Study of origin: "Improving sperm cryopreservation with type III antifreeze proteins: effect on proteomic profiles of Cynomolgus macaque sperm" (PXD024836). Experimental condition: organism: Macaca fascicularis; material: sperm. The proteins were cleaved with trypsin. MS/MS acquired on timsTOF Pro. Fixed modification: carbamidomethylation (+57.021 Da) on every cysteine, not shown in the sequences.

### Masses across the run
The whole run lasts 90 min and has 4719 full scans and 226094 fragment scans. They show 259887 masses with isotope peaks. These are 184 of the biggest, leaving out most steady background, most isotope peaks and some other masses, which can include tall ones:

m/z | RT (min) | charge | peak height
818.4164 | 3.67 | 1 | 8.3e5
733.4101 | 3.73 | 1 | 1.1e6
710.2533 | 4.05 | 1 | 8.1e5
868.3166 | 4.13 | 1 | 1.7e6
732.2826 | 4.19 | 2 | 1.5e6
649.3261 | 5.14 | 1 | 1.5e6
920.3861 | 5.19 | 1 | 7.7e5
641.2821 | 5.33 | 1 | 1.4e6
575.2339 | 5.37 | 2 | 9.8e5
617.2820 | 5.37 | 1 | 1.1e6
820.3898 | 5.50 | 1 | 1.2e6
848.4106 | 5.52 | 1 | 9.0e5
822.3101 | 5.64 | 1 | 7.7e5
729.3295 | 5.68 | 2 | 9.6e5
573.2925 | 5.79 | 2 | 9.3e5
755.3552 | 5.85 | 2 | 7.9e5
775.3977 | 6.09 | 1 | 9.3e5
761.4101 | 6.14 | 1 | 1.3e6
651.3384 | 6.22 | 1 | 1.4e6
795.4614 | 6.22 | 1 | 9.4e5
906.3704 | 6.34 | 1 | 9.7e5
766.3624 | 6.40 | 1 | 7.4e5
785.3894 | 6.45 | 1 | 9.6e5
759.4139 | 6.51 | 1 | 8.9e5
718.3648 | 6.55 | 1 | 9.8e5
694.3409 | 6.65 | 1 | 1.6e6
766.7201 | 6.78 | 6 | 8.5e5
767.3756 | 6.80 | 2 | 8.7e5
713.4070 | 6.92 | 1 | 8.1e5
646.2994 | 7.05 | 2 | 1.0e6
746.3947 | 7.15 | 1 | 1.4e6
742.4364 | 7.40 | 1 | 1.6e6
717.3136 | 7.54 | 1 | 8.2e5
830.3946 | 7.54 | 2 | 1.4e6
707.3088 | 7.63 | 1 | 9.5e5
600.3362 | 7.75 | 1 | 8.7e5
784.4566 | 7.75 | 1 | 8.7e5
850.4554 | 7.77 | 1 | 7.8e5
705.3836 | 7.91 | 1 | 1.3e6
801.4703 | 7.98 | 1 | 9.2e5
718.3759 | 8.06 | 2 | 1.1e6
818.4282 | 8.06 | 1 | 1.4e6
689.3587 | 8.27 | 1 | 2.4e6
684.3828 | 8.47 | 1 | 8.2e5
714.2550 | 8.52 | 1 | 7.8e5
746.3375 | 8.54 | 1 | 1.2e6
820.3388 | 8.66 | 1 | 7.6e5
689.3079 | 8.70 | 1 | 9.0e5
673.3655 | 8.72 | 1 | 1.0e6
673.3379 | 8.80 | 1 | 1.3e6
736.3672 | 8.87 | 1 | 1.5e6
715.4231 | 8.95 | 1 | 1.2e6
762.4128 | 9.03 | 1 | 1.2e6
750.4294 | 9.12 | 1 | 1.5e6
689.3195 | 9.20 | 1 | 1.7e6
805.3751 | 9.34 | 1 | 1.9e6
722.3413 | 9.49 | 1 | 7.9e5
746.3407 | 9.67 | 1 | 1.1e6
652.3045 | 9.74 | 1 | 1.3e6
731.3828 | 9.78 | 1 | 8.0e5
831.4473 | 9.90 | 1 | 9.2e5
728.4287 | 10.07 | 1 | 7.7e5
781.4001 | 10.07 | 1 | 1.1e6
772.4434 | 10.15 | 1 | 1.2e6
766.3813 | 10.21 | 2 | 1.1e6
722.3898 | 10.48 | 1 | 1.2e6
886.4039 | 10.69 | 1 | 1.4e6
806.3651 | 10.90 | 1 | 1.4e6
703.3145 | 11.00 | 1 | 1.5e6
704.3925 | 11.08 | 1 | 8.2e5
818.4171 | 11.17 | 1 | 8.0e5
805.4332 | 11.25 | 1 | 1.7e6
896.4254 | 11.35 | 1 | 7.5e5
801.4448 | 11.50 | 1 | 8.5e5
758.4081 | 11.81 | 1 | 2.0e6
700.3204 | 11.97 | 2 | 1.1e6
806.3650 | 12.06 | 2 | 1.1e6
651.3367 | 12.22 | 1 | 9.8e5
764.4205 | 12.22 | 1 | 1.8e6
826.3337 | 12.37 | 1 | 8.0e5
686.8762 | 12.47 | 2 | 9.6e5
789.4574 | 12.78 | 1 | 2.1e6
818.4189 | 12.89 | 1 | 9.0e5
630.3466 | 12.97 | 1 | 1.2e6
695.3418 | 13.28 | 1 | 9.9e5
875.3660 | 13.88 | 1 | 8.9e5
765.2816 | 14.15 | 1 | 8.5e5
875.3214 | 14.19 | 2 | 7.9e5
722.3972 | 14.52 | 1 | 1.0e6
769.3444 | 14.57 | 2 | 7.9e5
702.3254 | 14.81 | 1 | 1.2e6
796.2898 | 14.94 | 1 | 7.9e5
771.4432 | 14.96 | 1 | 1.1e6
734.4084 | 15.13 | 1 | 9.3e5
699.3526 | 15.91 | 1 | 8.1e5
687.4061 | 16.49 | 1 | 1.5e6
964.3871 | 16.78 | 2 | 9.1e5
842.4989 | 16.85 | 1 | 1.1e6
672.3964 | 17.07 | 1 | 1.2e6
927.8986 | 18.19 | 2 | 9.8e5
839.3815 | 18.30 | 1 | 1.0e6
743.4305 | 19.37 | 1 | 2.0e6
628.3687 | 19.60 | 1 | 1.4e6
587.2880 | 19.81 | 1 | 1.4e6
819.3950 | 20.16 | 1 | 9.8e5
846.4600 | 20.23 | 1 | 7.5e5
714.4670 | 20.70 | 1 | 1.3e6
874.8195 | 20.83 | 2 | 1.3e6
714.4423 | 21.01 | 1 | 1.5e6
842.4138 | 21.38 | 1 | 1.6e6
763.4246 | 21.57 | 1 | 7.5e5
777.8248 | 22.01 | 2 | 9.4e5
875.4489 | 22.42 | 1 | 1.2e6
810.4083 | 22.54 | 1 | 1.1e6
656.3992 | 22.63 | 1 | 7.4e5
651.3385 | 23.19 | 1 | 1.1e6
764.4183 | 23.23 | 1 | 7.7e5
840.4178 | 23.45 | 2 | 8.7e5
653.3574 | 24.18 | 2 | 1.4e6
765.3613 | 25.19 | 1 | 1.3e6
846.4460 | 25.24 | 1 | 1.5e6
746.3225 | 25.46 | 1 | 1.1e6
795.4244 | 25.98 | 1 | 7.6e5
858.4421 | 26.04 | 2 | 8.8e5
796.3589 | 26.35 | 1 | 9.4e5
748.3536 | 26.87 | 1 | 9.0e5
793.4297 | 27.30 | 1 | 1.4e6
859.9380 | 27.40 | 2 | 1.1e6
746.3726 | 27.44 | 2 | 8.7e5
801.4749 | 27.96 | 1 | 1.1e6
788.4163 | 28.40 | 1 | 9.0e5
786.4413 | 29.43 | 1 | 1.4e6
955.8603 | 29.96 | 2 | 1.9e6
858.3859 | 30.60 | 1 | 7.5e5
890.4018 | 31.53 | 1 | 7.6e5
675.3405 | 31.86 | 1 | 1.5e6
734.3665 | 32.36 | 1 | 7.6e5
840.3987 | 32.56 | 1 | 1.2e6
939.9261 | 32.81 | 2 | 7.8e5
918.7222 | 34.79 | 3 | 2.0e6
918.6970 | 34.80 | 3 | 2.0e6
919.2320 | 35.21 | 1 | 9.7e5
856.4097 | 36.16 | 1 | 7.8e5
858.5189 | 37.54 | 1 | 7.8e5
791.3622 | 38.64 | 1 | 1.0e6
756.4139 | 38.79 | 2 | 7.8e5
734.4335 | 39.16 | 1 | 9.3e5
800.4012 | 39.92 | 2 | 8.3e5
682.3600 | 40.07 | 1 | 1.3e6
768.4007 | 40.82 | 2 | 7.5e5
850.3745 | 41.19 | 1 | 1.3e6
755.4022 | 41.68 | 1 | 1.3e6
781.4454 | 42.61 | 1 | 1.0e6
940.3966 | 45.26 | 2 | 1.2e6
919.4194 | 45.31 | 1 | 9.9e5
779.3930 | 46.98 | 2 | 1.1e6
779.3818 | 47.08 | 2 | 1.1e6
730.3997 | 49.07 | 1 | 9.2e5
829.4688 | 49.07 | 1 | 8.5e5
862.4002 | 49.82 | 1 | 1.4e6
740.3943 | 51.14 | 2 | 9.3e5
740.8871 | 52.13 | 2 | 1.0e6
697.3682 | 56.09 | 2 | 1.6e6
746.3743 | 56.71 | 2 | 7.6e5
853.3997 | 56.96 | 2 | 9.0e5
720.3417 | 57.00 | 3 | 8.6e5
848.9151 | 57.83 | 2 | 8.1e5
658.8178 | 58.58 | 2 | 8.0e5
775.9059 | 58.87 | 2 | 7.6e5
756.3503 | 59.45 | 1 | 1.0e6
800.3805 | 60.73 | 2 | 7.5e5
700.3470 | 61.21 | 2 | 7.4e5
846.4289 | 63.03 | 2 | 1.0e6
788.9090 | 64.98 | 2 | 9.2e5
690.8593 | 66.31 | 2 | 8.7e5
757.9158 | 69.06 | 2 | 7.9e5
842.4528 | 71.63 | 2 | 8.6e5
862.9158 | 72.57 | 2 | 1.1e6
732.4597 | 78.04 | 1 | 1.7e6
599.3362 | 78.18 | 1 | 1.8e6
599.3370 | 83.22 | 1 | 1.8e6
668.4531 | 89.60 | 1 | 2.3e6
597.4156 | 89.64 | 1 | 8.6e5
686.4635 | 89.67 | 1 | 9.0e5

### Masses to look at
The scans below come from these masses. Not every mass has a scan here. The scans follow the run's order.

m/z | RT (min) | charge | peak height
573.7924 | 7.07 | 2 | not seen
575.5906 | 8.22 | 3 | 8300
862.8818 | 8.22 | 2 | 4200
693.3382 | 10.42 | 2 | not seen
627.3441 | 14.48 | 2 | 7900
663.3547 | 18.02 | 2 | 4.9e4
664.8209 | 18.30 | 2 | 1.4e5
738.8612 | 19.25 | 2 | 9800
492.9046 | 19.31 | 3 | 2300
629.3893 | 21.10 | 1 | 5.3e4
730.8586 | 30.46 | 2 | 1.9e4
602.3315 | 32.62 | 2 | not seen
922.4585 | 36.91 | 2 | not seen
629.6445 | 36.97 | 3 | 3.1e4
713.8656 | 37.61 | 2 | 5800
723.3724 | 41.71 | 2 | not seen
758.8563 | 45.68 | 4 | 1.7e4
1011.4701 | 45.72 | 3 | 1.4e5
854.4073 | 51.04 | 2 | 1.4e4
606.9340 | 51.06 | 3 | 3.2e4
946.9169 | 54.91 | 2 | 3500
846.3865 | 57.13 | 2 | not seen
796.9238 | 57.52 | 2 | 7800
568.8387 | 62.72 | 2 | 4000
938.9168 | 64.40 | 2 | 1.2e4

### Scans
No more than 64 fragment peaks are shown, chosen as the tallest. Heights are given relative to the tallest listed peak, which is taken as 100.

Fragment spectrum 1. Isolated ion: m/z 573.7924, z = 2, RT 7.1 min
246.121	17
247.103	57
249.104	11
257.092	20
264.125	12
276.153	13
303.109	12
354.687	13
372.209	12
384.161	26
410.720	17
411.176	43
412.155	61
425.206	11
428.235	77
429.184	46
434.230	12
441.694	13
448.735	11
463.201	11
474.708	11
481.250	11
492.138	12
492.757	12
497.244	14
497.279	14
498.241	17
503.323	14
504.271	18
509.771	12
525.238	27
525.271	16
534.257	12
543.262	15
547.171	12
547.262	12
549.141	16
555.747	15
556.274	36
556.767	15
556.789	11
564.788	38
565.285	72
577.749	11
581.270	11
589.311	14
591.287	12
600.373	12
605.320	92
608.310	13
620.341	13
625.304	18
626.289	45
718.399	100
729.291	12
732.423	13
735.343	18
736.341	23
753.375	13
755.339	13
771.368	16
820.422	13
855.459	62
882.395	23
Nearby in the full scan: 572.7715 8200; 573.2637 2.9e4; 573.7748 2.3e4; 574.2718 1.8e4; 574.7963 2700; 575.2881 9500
Fragment annotation:
504.27: y4
605.32: y5 +T
718.40: y6 +L
855.46: y7 +H
428.24: y7 2+
509.77: y8 2+ +Y
429.18: b3 +QYH
771.37: b6 +LTQ
411.18: b3-H2O
412.16: b3-NH3
525.24: b4-NH3
625.30: b5-H2O
626.29: b5-NH3
882.40: b7-NH3
564.79: precursor-H2O 2+
565.29: precursor-NH3 2+
What it could be:
  QYHLTQQTK, 99%

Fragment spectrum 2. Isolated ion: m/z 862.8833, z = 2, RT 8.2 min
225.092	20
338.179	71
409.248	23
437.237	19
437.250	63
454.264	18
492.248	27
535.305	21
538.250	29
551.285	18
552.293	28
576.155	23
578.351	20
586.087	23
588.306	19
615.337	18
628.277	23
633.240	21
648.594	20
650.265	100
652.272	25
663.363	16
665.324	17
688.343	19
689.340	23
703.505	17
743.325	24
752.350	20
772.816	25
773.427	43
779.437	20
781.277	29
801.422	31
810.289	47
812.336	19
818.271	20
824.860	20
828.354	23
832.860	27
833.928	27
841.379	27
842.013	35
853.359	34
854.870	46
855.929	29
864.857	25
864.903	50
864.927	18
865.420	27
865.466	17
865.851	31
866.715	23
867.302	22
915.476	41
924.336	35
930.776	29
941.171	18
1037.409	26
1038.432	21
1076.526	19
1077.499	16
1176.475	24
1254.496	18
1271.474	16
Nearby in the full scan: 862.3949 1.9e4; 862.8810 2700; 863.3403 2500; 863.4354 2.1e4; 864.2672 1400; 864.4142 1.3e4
Fragment annotation:
650.27: y5
810.29: y6 +C
924.34: y7 +N
1037.41: y8 +L
225.09: b2 +SH
338.18: b3 +L
437.25: b4 +V
551.29: b5 +N
688.34: b6 +H
801.42: b7 +L
915.48: b8 +N
538.25: b9 2+ +C
633.24: y5-NH3
1271.47: y10-NH3
409.25: a4
773.43: a7
What it could be:
  SHLVNHLNCPMCSR, 98%

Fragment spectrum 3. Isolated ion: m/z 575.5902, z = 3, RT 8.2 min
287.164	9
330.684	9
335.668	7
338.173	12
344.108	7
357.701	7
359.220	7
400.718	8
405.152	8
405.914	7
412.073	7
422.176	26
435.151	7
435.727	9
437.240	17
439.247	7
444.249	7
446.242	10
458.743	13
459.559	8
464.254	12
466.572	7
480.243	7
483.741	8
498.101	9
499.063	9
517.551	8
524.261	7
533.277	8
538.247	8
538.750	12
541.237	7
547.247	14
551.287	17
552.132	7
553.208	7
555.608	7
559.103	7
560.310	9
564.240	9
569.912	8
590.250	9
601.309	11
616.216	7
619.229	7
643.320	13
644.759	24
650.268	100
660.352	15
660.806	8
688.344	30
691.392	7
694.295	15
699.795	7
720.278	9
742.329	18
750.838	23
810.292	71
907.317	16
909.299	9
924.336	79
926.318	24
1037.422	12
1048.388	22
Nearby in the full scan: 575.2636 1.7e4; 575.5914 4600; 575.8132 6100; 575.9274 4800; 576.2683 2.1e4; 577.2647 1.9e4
The same neutral mass as scan 2, at another charge and at about the same time. Shared peaks include scan 2's b4, b5, b6, b9 2+, y5, y6, y7 and y8.
Fragment annotation:
422.18: y3 +CSR
553.21: y4 +M
650.27: y5 +P
810.29: y6 +C
924.34: y7 +N
1037.42: y8 +L
644.76: y10 2+ +NH
694.30: y11 2+ +V
750.84: y12 2+ +L
338.17: b3 +SHL
437.24: b4 +V
551.29: b5 +N
688.34: b6 +H
538.25: b9 2+ +LNC
405.15: y3-NH3
907.32: y7-NH3
742.33: y12-NH3 2+
533.28: b5-H2O
335.67: b6-H2O 2+
660.35: a6
569.91: precursor-NH3 3+
464.25: HLVN internal
What it could be:
  SHLVNHLNCPMCSR, 99%

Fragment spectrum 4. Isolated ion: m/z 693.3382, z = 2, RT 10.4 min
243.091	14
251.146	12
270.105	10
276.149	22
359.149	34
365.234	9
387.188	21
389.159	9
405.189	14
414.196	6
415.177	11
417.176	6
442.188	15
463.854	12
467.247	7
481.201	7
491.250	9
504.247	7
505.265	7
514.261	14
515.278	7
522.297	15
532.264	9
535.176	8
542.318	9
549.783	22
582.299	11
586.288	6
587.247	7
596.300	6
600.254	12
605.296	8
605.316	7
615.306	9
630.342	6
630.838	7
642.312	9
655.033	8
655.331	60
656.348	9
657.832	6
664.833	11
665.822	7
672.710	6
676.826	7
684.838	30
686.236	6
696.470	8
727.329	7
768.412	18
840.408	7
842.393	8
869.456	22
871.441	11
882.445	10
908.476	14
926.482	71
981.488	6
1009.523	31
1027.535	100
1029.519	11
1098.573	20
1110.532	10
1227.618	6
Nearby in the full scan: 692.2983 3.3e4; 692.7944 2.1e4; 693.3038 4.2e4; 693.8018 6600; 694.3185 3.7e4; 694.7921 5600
Fragment annotation:
276.15: y2 +EK
405.19: y3 +E
655.33: y5 +HL
768.41: y6 +L
869.46: y7 +T
926.48: y8 +G
1027.54: y9 +T
514.26: y9 2+
1098.57: y10 +A
549.78: y10 2+
1227.62: y11 +E
664.83: y12 2+ +T
359.15: b4
981.49: b10
491.25: b10 2+
1110.53: b11 +E
387.19: y3-H2O
908.48: y8-H2O
1009.52: y9-H2O
505.27: y9-H2O 2+
605.32: y11-H2O 2+
270.11: b3-H2O
442.19: b5-H2O
600.25: b7-H2O
684.84: precursor-NH3 2+
251.15: LH internal
What it could be:
  GTEATGTLHLEEK, 99%

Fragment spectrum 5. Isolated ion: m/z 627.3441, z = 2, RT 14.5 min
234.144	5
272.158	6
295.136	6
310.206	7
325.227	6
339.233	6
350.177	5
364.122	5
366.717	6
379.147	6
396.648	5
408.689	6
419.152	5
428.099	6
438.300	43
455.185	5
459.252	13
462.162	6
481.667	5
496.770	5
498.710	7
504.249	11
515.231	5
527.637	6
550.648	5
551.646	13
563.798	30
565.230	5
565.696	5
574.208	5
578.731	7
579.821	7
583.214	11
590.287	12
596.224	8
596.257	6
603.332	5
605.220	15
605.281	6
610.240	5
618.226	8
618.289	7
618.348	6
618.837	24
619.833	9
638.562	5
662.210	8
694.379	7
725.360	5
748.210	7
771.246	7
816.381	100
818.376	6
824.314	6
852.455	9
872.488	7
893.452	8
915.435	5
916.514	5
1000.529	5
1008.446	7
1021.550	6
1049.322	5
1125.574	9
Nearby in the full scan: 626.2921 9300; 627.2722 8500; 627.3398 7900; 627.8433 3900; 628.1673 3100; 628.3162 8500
Fragment annotation:
234.14: y2 +SK
459.25: y5 +GPA
590.29: y6 +M
816.38: y8 +PE
408.69: y8 2+
915.44: y9 +V
1125.57: y11 +PL
339.23: b3 +KPL
438.30: b4 +V
852.46: b8
618.84: precursor-NH3 2+
310.21: PLV internal
What it could be:
  KPLVPEMGPASK, 99%

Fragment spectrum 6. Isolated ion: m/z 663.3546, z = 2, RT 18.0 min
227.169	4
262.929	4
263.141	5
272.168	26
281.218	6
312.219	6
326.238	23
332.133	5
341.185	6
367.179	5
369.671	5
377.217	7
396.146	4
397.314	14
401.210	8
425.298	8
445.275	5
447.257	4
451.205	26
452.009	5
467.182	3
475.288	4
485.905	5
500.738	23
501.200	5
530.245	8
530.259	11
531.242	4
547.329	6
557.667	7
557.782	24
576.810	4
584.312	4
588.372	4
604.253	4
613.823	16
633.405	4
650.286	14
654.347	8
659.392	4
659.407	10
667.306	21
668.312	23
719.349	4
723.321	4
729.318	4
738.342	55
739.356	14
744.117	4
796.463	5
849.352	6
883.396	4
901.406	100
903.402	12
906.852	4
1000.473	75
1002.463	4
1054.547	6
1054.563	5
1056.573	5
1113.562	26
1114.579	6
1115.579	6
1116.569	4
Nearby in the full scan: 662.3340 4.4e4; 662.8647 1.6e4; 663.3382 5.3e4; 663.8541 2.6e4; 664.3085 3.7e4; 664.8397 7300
Fragment annotation:
272.17: y2 +PR
401.21: y3 +E
530.26: y4 +E
667.31: y5 +H
738.34: y6 +A
369.67: y6 2+
901.41: y7 +Y
451.21: y7 2+
1000.47: y8 +V
500.74: y8 2+
1113.56: y9 +I
613.82: y10 2+ +L
326.24: b3 +VLI
588.37: b5 +VY
659.41: b6 +A
796.46: b7 +H
1054.56: b9 +EE
650.29: y5-NH3
883.40: y7-H2O
654.35: precursor-H2O 2+
396.15: HEE internal
447.26: IVYA internal
467.18: AHEE internal
501.20: YAHE internal
What it could be:
  VLIVYAHEEPR, 99%

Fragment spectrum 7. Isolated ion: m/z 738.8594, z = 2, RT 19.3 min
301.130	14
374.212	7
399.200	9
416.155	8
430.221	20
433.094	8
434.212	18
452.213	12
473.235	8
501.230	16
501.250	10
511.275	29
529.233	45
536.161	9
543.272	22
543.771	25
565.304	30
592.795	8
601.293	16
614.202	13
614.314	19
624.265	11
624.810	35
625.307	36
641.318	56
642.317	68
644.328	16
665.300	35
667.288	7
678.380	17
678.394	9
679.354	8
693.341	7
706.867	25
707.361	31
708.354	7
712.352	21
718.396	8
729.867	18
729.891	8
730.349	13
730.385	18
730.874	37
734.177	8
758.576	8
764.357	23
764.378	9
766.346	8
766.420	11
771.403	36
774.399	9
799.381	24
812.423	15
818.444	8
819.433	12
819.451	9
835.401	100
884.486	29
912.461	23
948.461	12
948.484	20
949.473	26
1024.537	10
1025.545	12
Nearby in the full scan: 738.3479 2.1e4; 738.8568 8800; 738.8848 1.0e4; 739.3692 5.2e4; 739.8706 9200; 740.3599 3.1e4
Fragment annotation:
665.30: y5
764.38: y6 +V
835.40: y7 +A
948.48: y8 +I
543.27: y9 2+ +H
624.81: y10 2+ +Y
529.23: b4
642.32: b5 +I
812.42: b7 +AV
601.29: b10 2+ +QNM[+15.9949]
771.40: y7-CH4SO
884.49: y8-CH4SO
511.28: y9-CH4SO 2+
729.87: precursor-H2O 2+
730.35: precursor-NH3 2+
416.16: DYH internal
543.77: y9 2+ 13C
625.31: y10 2+ 13C
What it could be:
  LDYHIAVQNM[+15.9949]TR, 99%
Looks chimeric with: NHSIILSAPNPEGK (2+), giving b5 565.30, y6 641.32, y7 712.35, y8 799.38

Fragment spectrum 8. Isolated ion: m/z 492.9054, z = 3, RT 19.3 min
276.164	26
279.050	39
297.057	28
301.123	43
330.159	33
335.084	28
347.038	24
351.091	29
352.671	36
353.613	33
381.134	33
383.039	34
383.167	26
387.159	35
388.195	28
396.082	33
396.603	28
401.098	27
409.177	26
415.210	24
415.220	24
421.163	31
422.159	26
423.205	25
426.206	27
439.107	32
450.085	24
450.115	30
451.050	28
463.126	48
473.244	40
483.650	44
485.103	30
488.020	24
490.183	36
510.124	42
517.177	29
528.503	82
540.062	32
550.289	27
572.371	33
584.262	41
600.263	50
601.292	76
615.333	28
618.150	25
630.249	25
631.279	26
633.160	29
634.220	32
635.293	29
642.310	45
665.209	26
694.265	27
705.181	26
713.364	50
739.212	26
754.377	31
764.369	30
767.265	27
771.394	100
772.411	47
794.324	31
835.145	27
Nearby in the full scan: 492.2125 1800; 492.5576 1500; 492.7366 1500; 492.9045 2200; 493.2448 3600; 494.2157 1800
Fragment annotation:
276.16: y2 +TR
423.21: y3 +M[+15.9949]
764.37: y6 +VQN
713.36: b6
601.29: b10 2+
What it could be:
  LDYHIAVQNM[+15.9949]TR, 70%

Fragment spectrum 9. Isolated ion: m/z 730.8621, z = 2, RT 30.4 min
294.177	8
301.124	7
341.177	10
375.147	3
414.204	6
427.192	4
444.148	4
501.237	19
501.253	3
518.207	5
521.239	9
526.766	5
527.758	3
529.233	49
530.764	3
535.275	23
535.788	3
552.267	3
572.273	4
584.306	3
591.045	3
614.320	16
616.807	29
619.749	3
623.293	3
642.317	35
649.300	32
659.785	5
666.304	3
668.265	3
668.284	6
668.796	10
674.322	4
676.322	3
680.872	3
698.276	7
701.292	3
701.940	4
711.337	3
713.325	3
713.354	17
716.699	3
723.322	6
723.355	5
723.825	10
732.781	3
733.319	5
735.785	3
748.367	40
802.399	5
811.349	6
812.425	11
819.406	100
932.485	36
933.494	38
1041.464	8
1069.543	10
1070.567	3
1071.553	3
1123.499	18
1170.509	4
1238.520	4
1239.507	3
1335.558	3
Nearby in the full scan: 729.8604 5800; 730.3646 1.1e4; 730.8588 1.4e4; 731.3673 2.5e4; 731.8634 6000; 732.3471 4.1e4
Against scan 7, the neutral mass is about 15.99 Da lighter. Recurring here: scan 7's b4, b5 and b7. Shifted by that mass, divided by the ion's charge: that scan's y5 to 649.30, y6 to 748.37, y7 to 819.41, y8 to 932.49, y9 2+ to 535.28.
Fragment annotation:
521.24: y4
649.30: y5 +Q
748.37: y6 +V
819.41: y7 +A
932.49: y8 +I
1069.54: y9 +H
535.28: y9 2+
616.81: y10 2+ +Y
674.32: y11 2+ +D
529.23: b4
642.32: b5 +I
713.35: b6 +A
812.43: b7 +V
527.76: b9 2+ +QN
526.77: y9-NH3 2+
501.24: a4
614.32: a5
301.12: YH internal
933.49: y8 13C
What it could be:
  LDYHIAVQNMTR, 99%

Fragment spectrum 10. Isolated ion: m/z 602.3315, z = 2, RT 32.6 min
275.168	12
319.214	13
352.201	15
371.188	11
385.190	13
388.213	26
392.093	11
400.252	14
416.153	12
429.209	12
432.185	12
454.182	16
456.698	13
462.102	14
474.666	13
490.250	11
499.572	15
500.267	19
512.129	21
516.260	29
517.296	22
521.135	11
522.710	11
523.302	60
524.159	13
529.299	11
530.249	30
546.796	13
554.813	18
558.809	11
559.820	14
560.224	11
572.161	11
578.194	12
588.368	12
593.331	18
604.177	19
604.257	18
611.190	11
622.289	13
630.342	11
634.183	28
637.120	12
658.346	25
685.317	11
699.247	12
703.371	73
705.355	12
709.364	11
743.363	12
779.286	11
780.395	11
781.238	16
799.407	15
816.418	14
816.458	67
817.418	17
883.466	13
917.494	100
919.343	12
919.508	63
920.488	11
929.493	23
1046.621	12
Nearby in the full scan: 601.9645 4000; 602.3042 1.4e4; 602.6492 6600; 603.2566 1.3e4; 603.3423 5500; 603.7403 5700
Fragment annotation:
275.17: y2 +QK
517.30: y4 +EI
703.37: y5 +W
816.46: y6 +L
917.49: y7 +T
523.30: y8 2+ +K
558.81: y9 2+ +A
388.21: b4
816.42: b7 +LWE
929.49: b8 +I
500.27: y4-NH3
371.19: b4-NH3
799.41: b7-NH3
593.33: precursor-H2O 2+
429.21: LWE internal
What it could be:
  SAKTLWEIQK, 99%

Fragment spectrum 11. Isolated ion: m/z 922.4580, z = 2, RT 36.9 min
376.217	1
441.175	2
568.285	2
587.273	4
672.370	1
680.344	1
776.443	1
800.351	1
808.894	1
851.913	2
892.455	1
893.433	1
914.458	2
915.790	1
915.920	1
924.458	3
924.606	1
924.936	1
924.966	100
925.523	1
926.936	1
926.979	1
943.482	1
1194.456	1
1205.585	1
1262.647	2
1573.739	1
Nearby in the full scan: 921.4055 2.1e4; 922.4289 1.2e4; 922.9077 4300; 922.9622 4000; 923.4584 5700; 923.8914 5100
Fragment annotation:
776.44: y7
808.89: y14 2+
What it could be:
  INVYYNEATGGKYVPR, 60%

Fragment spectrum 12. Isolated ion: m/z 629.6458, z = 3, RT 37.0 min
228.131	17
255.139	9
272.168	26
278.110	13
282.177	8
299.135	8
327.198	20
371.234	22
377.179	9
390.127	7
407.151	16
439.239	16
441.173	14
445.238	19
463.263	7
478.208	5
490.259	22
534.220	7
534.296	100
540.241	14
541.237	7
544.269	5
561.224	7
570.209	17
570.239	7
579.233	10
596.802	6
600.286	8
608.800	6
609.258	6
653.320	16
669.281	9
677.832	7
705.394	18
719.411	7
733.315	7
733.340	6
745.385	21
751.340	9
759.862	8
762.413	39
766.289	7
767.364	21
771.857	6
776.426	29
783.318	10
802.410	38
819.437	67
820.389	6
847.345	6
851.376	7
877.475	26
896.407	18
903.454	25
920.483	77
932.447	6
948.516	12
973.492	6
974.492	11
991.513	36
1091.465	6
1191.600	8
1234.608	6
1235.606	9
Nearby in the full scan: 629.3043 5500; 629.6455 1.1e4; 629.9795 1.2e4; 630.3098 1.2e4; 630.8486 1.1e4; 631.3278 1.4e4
Fragment annotation:
272.17: y2 +PR
371.23: y3 +V
534.30: y4 +Y
705.39: y5 +K[+43.0058]
762.41: y6 +G
819.44: y7 +G
920.48: y8 +T
991.51: y9 +A
1234.61: y11 +NE
228.13: b2 +IN
327.20: b3 +V
490.26: b4 +Y
653.32: b5 +Y
767.36: b6 +N
896.41: b7 +E
255.14: y2-NH3
745.39: y6-NH3
802.41: y7-NH3
903.45: y8-NH3
974.49: y9-NH3
608.80: y11-H2O 2+
771.86: y13-H2O 2+
278.11: YN internal
377.18: NVY internal
407.15: YNE internal
441.17: YYN internal
540.24: NVYY internal
570.21: YYNE internal
1235.61: y11 13C
What it could be:
  INVYYNEATGGK[+43.0058]YVPR, 90%

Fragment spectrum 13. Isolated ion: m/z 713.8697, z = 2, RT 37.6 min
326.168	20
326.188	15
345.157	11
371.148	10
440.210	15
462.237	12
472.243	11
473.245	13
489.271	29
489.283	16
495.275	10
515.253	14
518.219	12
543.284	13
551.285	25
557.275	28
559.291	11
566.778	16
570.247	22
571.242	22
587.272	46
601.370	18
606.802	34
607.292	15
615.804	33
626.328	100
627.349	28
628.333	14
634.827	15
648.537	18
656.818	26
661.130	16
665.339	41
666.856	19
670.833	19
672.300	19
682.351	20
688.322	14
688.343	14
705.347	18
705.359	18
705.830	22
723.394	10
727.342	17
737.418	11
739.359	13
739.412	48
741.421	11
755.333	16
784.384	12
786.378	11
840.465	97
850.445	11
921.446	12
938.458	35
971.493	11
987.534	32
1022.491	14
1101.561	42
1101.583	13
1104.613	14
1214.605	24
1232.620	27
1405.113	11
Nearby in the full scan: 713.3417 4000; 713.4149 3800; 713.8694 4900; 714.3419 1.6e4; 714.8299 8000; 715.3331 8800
Fragment annotation:
489.28: y5
626.33: y6 +H
739.41: y7 +I
840.47: y8 +T
987.53: y9 +F
1101.58: y10 +N
551.29: y10 2+
615.80: y11 2+ +E
665.34: y12 2+ +V
326.17: b3 +PVE
440.21: b4 +N
587.27: b5 +F
688.32: b6 +T
938.46: b8 +IH
472.24: y5-NH3
606.80: y11-H2O 2+
607.29: y11-NH3 2+
656.82: y12-NH3 2+
570.25: b5-NH3
784.38: b7-NH3
921.45: b8-NH3
705.36: precursor-NH3 2+
What it could be:
  PVENFTIHGGLSR, 99%

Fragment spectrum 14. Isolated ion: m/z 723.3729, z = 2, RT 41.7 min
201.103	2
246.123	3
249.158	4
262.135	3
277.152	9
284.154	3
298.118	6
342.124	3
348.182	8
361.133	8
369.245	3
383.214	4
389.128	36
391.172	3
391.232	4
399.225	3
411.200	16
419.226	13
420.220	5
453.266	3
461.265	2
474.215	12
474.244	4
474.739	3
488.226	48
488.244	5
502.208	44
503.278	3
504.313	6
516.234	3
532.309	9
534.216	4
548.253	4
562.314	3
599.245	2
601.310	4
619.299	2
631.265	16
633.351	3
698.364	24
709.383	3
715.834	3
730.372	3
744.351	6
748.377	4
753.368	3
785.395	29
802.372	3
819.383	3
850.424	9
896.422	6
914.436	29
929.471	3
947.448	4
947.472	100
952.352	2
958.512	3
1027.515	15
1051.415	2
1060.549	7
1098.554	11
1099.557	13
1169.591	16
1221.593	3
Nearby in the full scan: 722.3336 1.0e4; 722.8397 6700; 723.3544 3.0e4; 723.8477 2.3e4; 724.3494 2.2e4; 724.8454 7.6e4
Fragment annotation:
262.14: y2 +DK
391.17: y3 +E
488.23: y4 +P
601.31: y5 +I
698.36: y6 +P
785.40: y7 +S
914.44: y8 +E
1027.52: y9 +L
1098.55: y10 +A
1169.59: y11 +A
277.15: b2 +YL
419.23: b4 +AA
532.31: b5 +L
748.38: b7 +ES
958.51: b9 +PI
896.42: y8-H2O
730.37: b7-H2O
249.16: a2
504.31: a5
342.12: PED internal
369.25: LAAL internal
1099.56: y10 13C
What it could be:
  YLAALESPIPEDK, 99%

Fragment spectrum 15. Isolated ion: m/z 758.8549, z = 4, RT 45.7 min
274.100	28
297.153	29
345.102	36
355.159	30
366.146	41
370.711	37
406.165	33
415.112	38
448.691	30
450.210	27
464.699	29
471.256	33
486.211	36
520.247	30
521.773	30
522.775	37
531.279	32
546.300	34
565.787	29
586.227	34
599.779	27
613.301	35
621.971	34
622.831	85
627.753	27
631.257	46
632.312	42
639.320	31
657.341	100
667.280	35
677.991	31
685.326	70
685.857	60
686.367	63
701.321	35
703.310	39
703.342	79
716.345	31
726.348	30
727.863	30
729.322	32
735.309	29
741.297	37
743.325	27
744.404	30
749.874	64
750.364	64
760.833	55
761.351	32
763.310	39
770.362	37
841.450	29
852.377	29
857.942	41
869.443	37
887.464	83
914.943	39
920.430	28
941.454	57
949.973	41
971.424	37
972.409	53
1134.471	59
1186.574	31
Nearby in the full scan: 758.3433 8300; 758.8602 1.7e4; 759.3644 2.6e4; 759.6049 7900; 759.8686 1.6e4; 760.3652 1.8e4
Fragment annotation:
471.26: y9 2+
521.77: y10 2+ +T
685.86: y14 2+
949.97: y19 2+
729.32: b7
971.42: b11
1134.47: b12 +Y
941.45: y19-NH3 2+
355.16: b4-H2O
What it could be:
  VGDTPCVGAGGYADNDIGAISTTGHGESILK, 60%

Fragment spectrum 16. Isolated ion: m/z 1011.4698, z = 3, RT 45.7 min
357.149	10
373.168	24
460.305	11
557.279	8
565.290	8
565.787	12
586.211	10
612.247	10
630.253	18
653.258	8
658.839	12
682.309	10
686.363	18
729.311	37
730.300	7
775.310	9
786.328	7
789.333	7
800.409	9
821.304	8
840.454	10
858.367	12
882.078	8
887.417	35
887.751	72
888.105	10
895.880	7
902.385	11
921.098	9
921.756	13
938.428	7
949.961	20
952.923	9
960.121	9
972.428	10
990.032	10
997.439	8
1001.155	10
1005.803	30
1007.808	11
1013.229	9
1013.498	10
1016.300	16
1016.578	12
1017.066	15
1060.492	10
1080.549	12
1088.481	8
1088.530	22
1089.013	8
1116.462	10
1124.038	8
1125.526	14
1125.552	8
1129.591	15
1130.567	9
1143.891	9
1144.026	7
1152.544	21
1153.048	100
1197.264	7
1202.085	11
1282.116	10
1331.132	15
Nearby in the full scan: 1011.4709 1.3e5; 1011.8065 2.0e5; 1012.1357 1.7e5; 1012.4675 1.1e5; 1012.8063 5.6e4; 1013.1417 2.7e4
Fragment annotation:
460.31: y4
840.45: y8
1129.59: y11 +STT
565.29: y11 2+
949.96: y19 2+
1088.53: y22 2+ +GGY
1124.04: y23 2+ +A
1152.54: y24 2+ +G
1202.09: y25 2+ +V
1282.12: y26 2+ +C
921.10: y28 3+ +TP
373.17: b4
630.25: b6 +PC
729.31: b7 +V
786.33: b8 +G
1144.03: y24-NH3 2+
612.25: b6-H2O
1116.46: b12-H2O
1005.80: precursor-NH3 3+
What it could be:
  VGDTPCVGAGGYADNDIGAISTTGHGESILK, 90%

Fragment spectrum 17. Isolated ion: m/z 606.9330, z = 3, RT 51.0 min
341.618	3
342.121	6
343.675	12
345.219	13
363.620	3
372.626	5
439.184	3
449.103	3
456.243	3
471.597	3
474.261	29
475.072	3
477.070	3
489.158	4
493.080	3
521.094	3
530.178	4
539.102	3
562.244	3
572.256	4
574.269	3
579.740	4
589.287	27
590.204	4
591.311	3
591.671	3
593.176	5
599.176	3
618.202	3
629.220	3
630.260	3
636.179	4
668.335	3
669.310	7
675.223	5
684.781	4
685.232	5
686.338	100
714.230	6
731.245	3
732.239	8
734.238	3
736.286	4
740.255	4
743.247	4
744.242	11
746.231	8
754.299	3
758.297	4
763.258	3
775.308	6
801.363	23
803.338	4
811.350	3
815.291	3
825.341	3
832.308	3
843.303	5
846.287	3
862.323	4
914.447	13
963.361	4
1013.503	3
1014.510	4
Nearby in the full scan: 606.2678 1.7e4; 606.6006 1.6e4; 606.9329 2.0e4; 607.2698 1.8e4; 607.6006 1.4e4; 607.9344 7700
Fragment annotation: nothing assigned
What it could be: none found

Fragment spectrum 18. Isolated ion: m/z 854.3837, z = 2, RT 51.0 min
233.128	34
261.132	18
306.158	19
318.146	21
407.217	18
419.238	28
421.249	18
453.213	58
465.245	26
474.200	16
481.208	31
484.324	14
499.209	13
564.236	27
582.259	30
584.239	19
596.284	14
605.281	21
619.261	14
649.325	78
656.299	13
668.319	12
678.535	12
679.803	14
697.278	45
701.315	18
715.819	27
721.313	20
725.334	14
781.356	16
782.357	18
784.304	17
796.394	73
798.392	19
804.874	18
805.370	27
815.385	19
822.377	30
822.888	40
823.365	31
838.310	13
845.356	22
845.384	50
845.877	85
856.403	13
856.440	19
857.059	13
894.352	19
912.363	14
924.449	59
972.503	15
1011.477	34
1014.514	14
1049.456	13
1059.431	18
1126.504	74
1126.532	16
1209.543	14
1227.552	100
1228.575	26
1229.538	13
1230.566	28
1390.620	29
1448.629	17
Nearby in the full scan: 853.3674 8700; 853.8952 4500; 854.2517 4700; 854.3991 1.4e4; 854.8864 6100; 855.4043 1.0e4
Fragment annotation:
306.16: y2 +MR
419.24: y3 +L
649.33: y5 +TE
796.39: y6 +F
924.45: y7 +Q
1011.48: y8 +S
1126.50: y9 +D
1227.55: y10 +T
1390.62: y11 +Y
318.15: b3 +M[+15.9949]LG
481.21: b4 +Y
582.26: b5 +T
697.28: b6 +D
784.30: b7 +S
912.36: b8 +Q
1059.43: b9 +F
1209.54: y10-H2O
605.28: y10-H2O 2+
715.82: y12-NH3 2+
564.24: b5-H2O
894.35: b8-H2O
233.13: a2
453.21: a4
822.38: precursor-CH4SO 2+
845.38: precursor-H2O 2+
845.88: precursor-NH3 2+
What it could be:
  M[+15.9949]LGYTDSQFTELMR, 99%

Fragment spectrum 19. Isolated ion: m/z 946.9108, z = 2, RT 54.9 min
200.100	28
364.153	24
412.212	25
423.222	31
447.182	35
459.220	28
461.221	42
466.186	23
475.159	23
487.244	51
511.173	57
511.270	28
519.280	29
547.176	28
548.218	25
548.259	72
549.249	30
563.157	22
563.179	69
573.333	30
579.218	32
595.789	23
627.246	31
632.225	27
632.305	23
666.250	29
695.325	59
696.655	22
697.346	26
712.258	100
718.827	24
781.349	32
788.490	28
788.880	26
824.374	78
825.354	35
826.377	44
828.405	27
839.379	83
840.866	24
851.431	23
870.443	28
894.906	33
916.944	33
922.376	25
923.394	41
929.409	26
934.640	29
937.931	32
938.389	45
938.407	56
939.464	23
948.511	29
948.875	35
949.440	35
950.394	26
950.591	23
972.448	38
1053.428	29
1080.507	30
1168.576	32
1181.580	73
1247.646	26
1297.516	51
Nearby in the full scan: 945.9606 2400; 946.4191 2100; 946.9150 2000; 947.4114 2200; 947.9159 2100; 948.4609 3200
Fragment annotation:
548.26: y6
695.33: y7 +F
824.37: y8 +E
1181.58: y11 +PIF
364.15: b3 +SEF
712.26: b6 +M[+15.9949]SN
894.91: y16-NH3 2+
447.18: b4-CH4SO
937.93: precursor-H2O 2+
938.41: precursor-NH3 2+
What it could be:
  SEFM[+15.9949]SNPIFEFSGADAK, 90%

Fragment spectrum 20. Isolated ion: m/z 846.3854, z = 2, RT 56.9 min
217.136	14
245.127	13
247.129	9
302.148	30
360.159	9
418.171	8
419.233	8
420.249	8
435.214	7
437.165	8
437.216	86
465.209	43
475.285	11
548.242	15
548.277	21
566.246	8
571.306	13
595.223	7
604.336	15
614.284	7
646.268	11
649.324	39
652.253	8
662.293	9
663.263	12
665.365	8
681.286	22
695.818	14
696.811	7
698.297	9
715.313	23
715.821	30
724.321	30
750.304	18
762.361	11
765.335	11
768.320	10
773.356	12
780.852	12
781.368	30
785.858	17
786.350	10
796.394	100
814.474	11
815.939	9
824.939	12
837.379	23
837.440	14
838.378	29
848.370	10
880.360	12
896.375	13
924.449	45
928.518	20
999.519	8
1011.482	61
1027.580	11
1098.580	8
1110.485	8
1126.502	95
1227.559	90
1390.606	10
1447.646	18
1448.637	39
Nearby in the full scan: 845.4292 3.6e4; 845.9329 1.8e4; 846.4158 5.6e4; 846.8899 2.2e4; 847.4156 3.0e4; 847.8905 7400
Compared with scan 18, this peptide measures about 16.00 Da lighter. The peaks in common include scan 18's y3, y5, y6, y7, y8, y9, y10 and y11. Moved by the same mass: scan 18's b3 to 302.15, b4 to 465.21, b6 to 681.29, b7 to 768.32, b8 to 896.38.
Fragment annotation:
419.23: y3 +LMR
548.28: y4 +E
649.32: y5 +T
796.39: y6 +F
924.45: y7 +Q
1011.48: y8 +S
1126.50: y9 +D
1227.56: y10 +T
614.28: y10 2+
1390.61: y11 +Y
695.82: y11 2+
1447.65: y12 +G
724.32: y12 2+
780.85: y13 2+ +L
245.13: b2 +ML
302.15: b3 +G
465.21: b4 +Y
681.29: b6 +TD
768.32: b7 +S
896.38: b8 +Q
715.31: y12-H2O 2+
715.82: y12-NH3 2+
548.24: b5-H2O
663.26: b6-H2O
750.30: b7-H2O
217.14: a2
437.22: a4
837.38: precursor-H2O 2+
437.17: GYTD internal
What it could be:
  MLGYTDSQFTELMR, 99%

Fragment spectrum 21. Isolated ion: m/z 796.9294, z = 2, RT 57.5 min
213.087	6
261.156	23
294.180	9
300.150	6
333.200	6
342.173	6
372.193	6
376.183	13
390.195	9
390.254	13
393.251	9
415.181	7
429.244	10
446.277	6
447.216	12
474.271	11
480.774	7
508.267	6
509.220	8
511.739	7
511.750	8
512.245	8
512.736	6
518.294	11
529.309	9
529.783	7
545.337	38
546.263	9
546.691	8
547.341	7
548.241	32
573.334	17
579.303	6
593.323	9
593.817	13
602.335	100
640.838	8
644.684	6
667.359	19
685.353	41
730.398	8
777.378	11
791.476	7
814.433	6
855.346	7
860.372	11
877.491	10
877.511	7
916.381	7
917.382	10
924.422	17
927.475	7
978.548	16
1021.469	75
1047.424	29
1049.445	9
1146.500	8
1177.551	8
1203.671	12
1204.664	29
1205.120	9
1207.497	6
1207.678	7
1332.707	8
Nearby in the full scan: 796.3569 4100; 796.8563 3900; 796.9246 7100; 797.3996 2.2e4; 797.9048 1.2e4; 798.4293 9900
Fragment annotation:
294.18: y2 +FK
393.25: y3 +V
877.51: y8
978.55: y9 +T
1203.67: y11 +PQ
602.34: y11 2+
1332.71: y12 +E
261.16: b2 +FI
390.20: b3 +E
480.77: y9-H2O 2+
593.32: y11-H2O 2+
593.82: y11-NH3 2+
372.19: b3-H2O
512.25: PQTAN internal
What it could be:
  FIEPQTANLSVVFK, 90%
Looks chimeric with: GVLFGVPGAFTPGCSK (2+), giving b5 474.27, b6 573.33, y9 924.42, y10 1021.47

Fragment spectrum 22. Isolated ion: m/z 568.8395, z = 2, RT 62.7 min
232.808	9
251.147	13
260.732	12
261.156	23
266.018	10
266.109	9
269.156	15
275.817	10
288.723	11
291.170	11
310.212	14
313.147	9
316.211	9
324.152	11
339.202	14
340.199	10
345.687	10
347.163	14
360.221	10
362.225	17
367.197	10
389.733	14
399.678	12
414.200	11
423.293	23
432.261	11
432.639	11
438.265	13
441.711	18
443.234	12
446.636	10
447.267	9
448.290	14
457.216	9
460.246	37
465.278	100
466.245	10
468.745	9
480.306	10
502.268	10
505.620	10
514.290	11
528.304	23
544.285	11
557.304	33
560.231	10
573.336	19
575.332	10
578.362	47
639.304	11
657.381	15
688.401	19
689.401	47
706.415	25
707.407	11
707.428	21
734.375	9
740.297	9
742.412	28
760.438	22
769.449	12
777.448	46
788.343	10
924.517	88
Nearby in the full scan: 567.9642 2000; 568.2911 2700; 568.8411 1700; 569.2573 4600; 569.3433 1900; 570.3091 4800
Fragment annotation:
269.16: y2 +LH
465.28: y4 +PV
578.36: y5 +L
706.42: y6 +Q
777.45: y7 +A
924.52: y8 +F
360.22: b3 +VLF
769.45: b7
251.15: y2-H2O
447.27: y4-H2O
423.29: LPVL internal
438.27: QLPV internal
460.25: LFAQ internal
What it could be:
  VLFAQLPVLH, 99%

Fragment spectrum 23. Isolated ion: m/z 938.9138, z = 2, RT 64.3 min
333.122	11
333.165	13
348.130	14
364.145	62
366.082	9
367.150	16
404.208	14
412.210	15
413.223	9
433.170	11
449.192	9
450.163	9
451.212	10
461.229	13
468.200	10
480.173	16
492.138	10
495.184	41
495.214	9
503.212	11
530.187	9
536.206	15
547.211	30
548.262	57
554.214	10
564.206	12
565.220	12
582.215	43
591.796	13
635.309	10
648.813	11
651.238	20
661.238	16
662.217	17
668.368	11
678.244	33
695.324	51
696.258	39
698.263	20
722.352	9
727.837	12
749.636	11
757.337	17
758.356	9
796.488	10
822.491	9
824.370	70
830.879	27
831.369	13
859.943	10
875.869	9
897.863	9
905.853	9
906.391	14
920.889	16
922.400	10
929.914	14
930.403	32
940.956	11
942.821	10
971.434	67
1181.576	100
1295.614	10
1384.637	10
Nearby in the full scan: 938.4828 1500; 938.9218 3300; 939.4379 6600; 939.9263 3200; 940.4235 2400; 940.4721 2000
Against scan 19, the neutral mass is about 15.99 Da lighter. Recurring here: that scan's b3, y6, y7, y8 and y11. Moved by the same mass: scan 19's b6 to 696.26.
Fragment annotation:
404.21: y4
461.23: y5 +G
548.26: y6 +S
695.32: y7 +F
824.37: y8 +E
971.43: y9 +F
1181.58: y11 +PI
1295.61: y12 +N
757.34: y14 2+ +MS
830.88: y15 2+ +F
364.15: b3 +SEF
495.18: b4 +M
582.22: b5 +S
696.26: b6 +N
906.39: b8 +PI
564.21: b5-H2O
678.24: b6-H2O
929.91: precursor-H2O 2+
930.40: precursor-NH3 2+
412.21: SNPI internal
What it could be:
  SEFMSNPIFEFSGADAK, 99%

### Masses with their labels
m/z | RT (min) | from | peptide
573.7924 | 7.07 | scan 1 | QYHLTQQTK
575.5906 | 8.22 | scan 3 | SHLVNHLNCPMCSR
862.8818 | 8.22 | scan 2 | SHLVNHLNCPMCSR
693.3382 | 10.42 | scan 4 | GTEATGTLHLEEK
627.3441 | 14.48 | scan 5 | KPLVPEMGPASK
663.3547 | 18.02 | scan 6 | VLIVYAHEEPR
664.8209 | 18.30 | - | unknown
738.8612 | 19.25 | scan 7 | LDYHIAVQNM[+15.9949]TR
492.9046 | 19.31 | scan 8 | LDYHIAVQNM[+15.9949]TR (uncertain)
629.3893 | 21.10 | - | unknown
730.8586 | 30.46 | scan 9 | LDYHIAVQNMTR
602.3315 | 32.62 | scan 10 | SAKTLWEIQK
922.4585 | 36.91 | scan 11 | INVYYNEATGGKYVPR (uncertain)
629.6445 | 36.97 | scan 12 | INVYYNEATGGK[+43.0058]YVPR
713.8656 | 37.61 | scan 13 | PVENFTIHGGLSR
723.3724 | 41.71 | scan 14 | YLAALESPIPEDK
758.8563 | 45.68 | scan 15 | VGDTPCVGAGGYADNDIGAISTTGHGESILK (uncertain)
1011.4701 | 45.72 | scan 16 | VGDTPCVGAGGYADNDIGAISTTGHGESILK
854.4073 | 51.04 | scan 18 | M[+15.9949]LGYTDSQFTELMR
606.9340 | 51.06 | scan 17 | unknown
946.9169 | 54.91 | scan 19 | SEFM[+15.9949]SNPIFEFSGADAK
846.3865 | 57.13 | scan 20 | MLGYTDSQFTELMR
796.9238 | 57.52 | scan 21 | FIEPQTANLSVVFK
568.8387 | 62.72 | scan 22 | VLFAQLPVLH
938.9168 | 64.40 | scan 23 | SEFMSNPIFEFSGADAK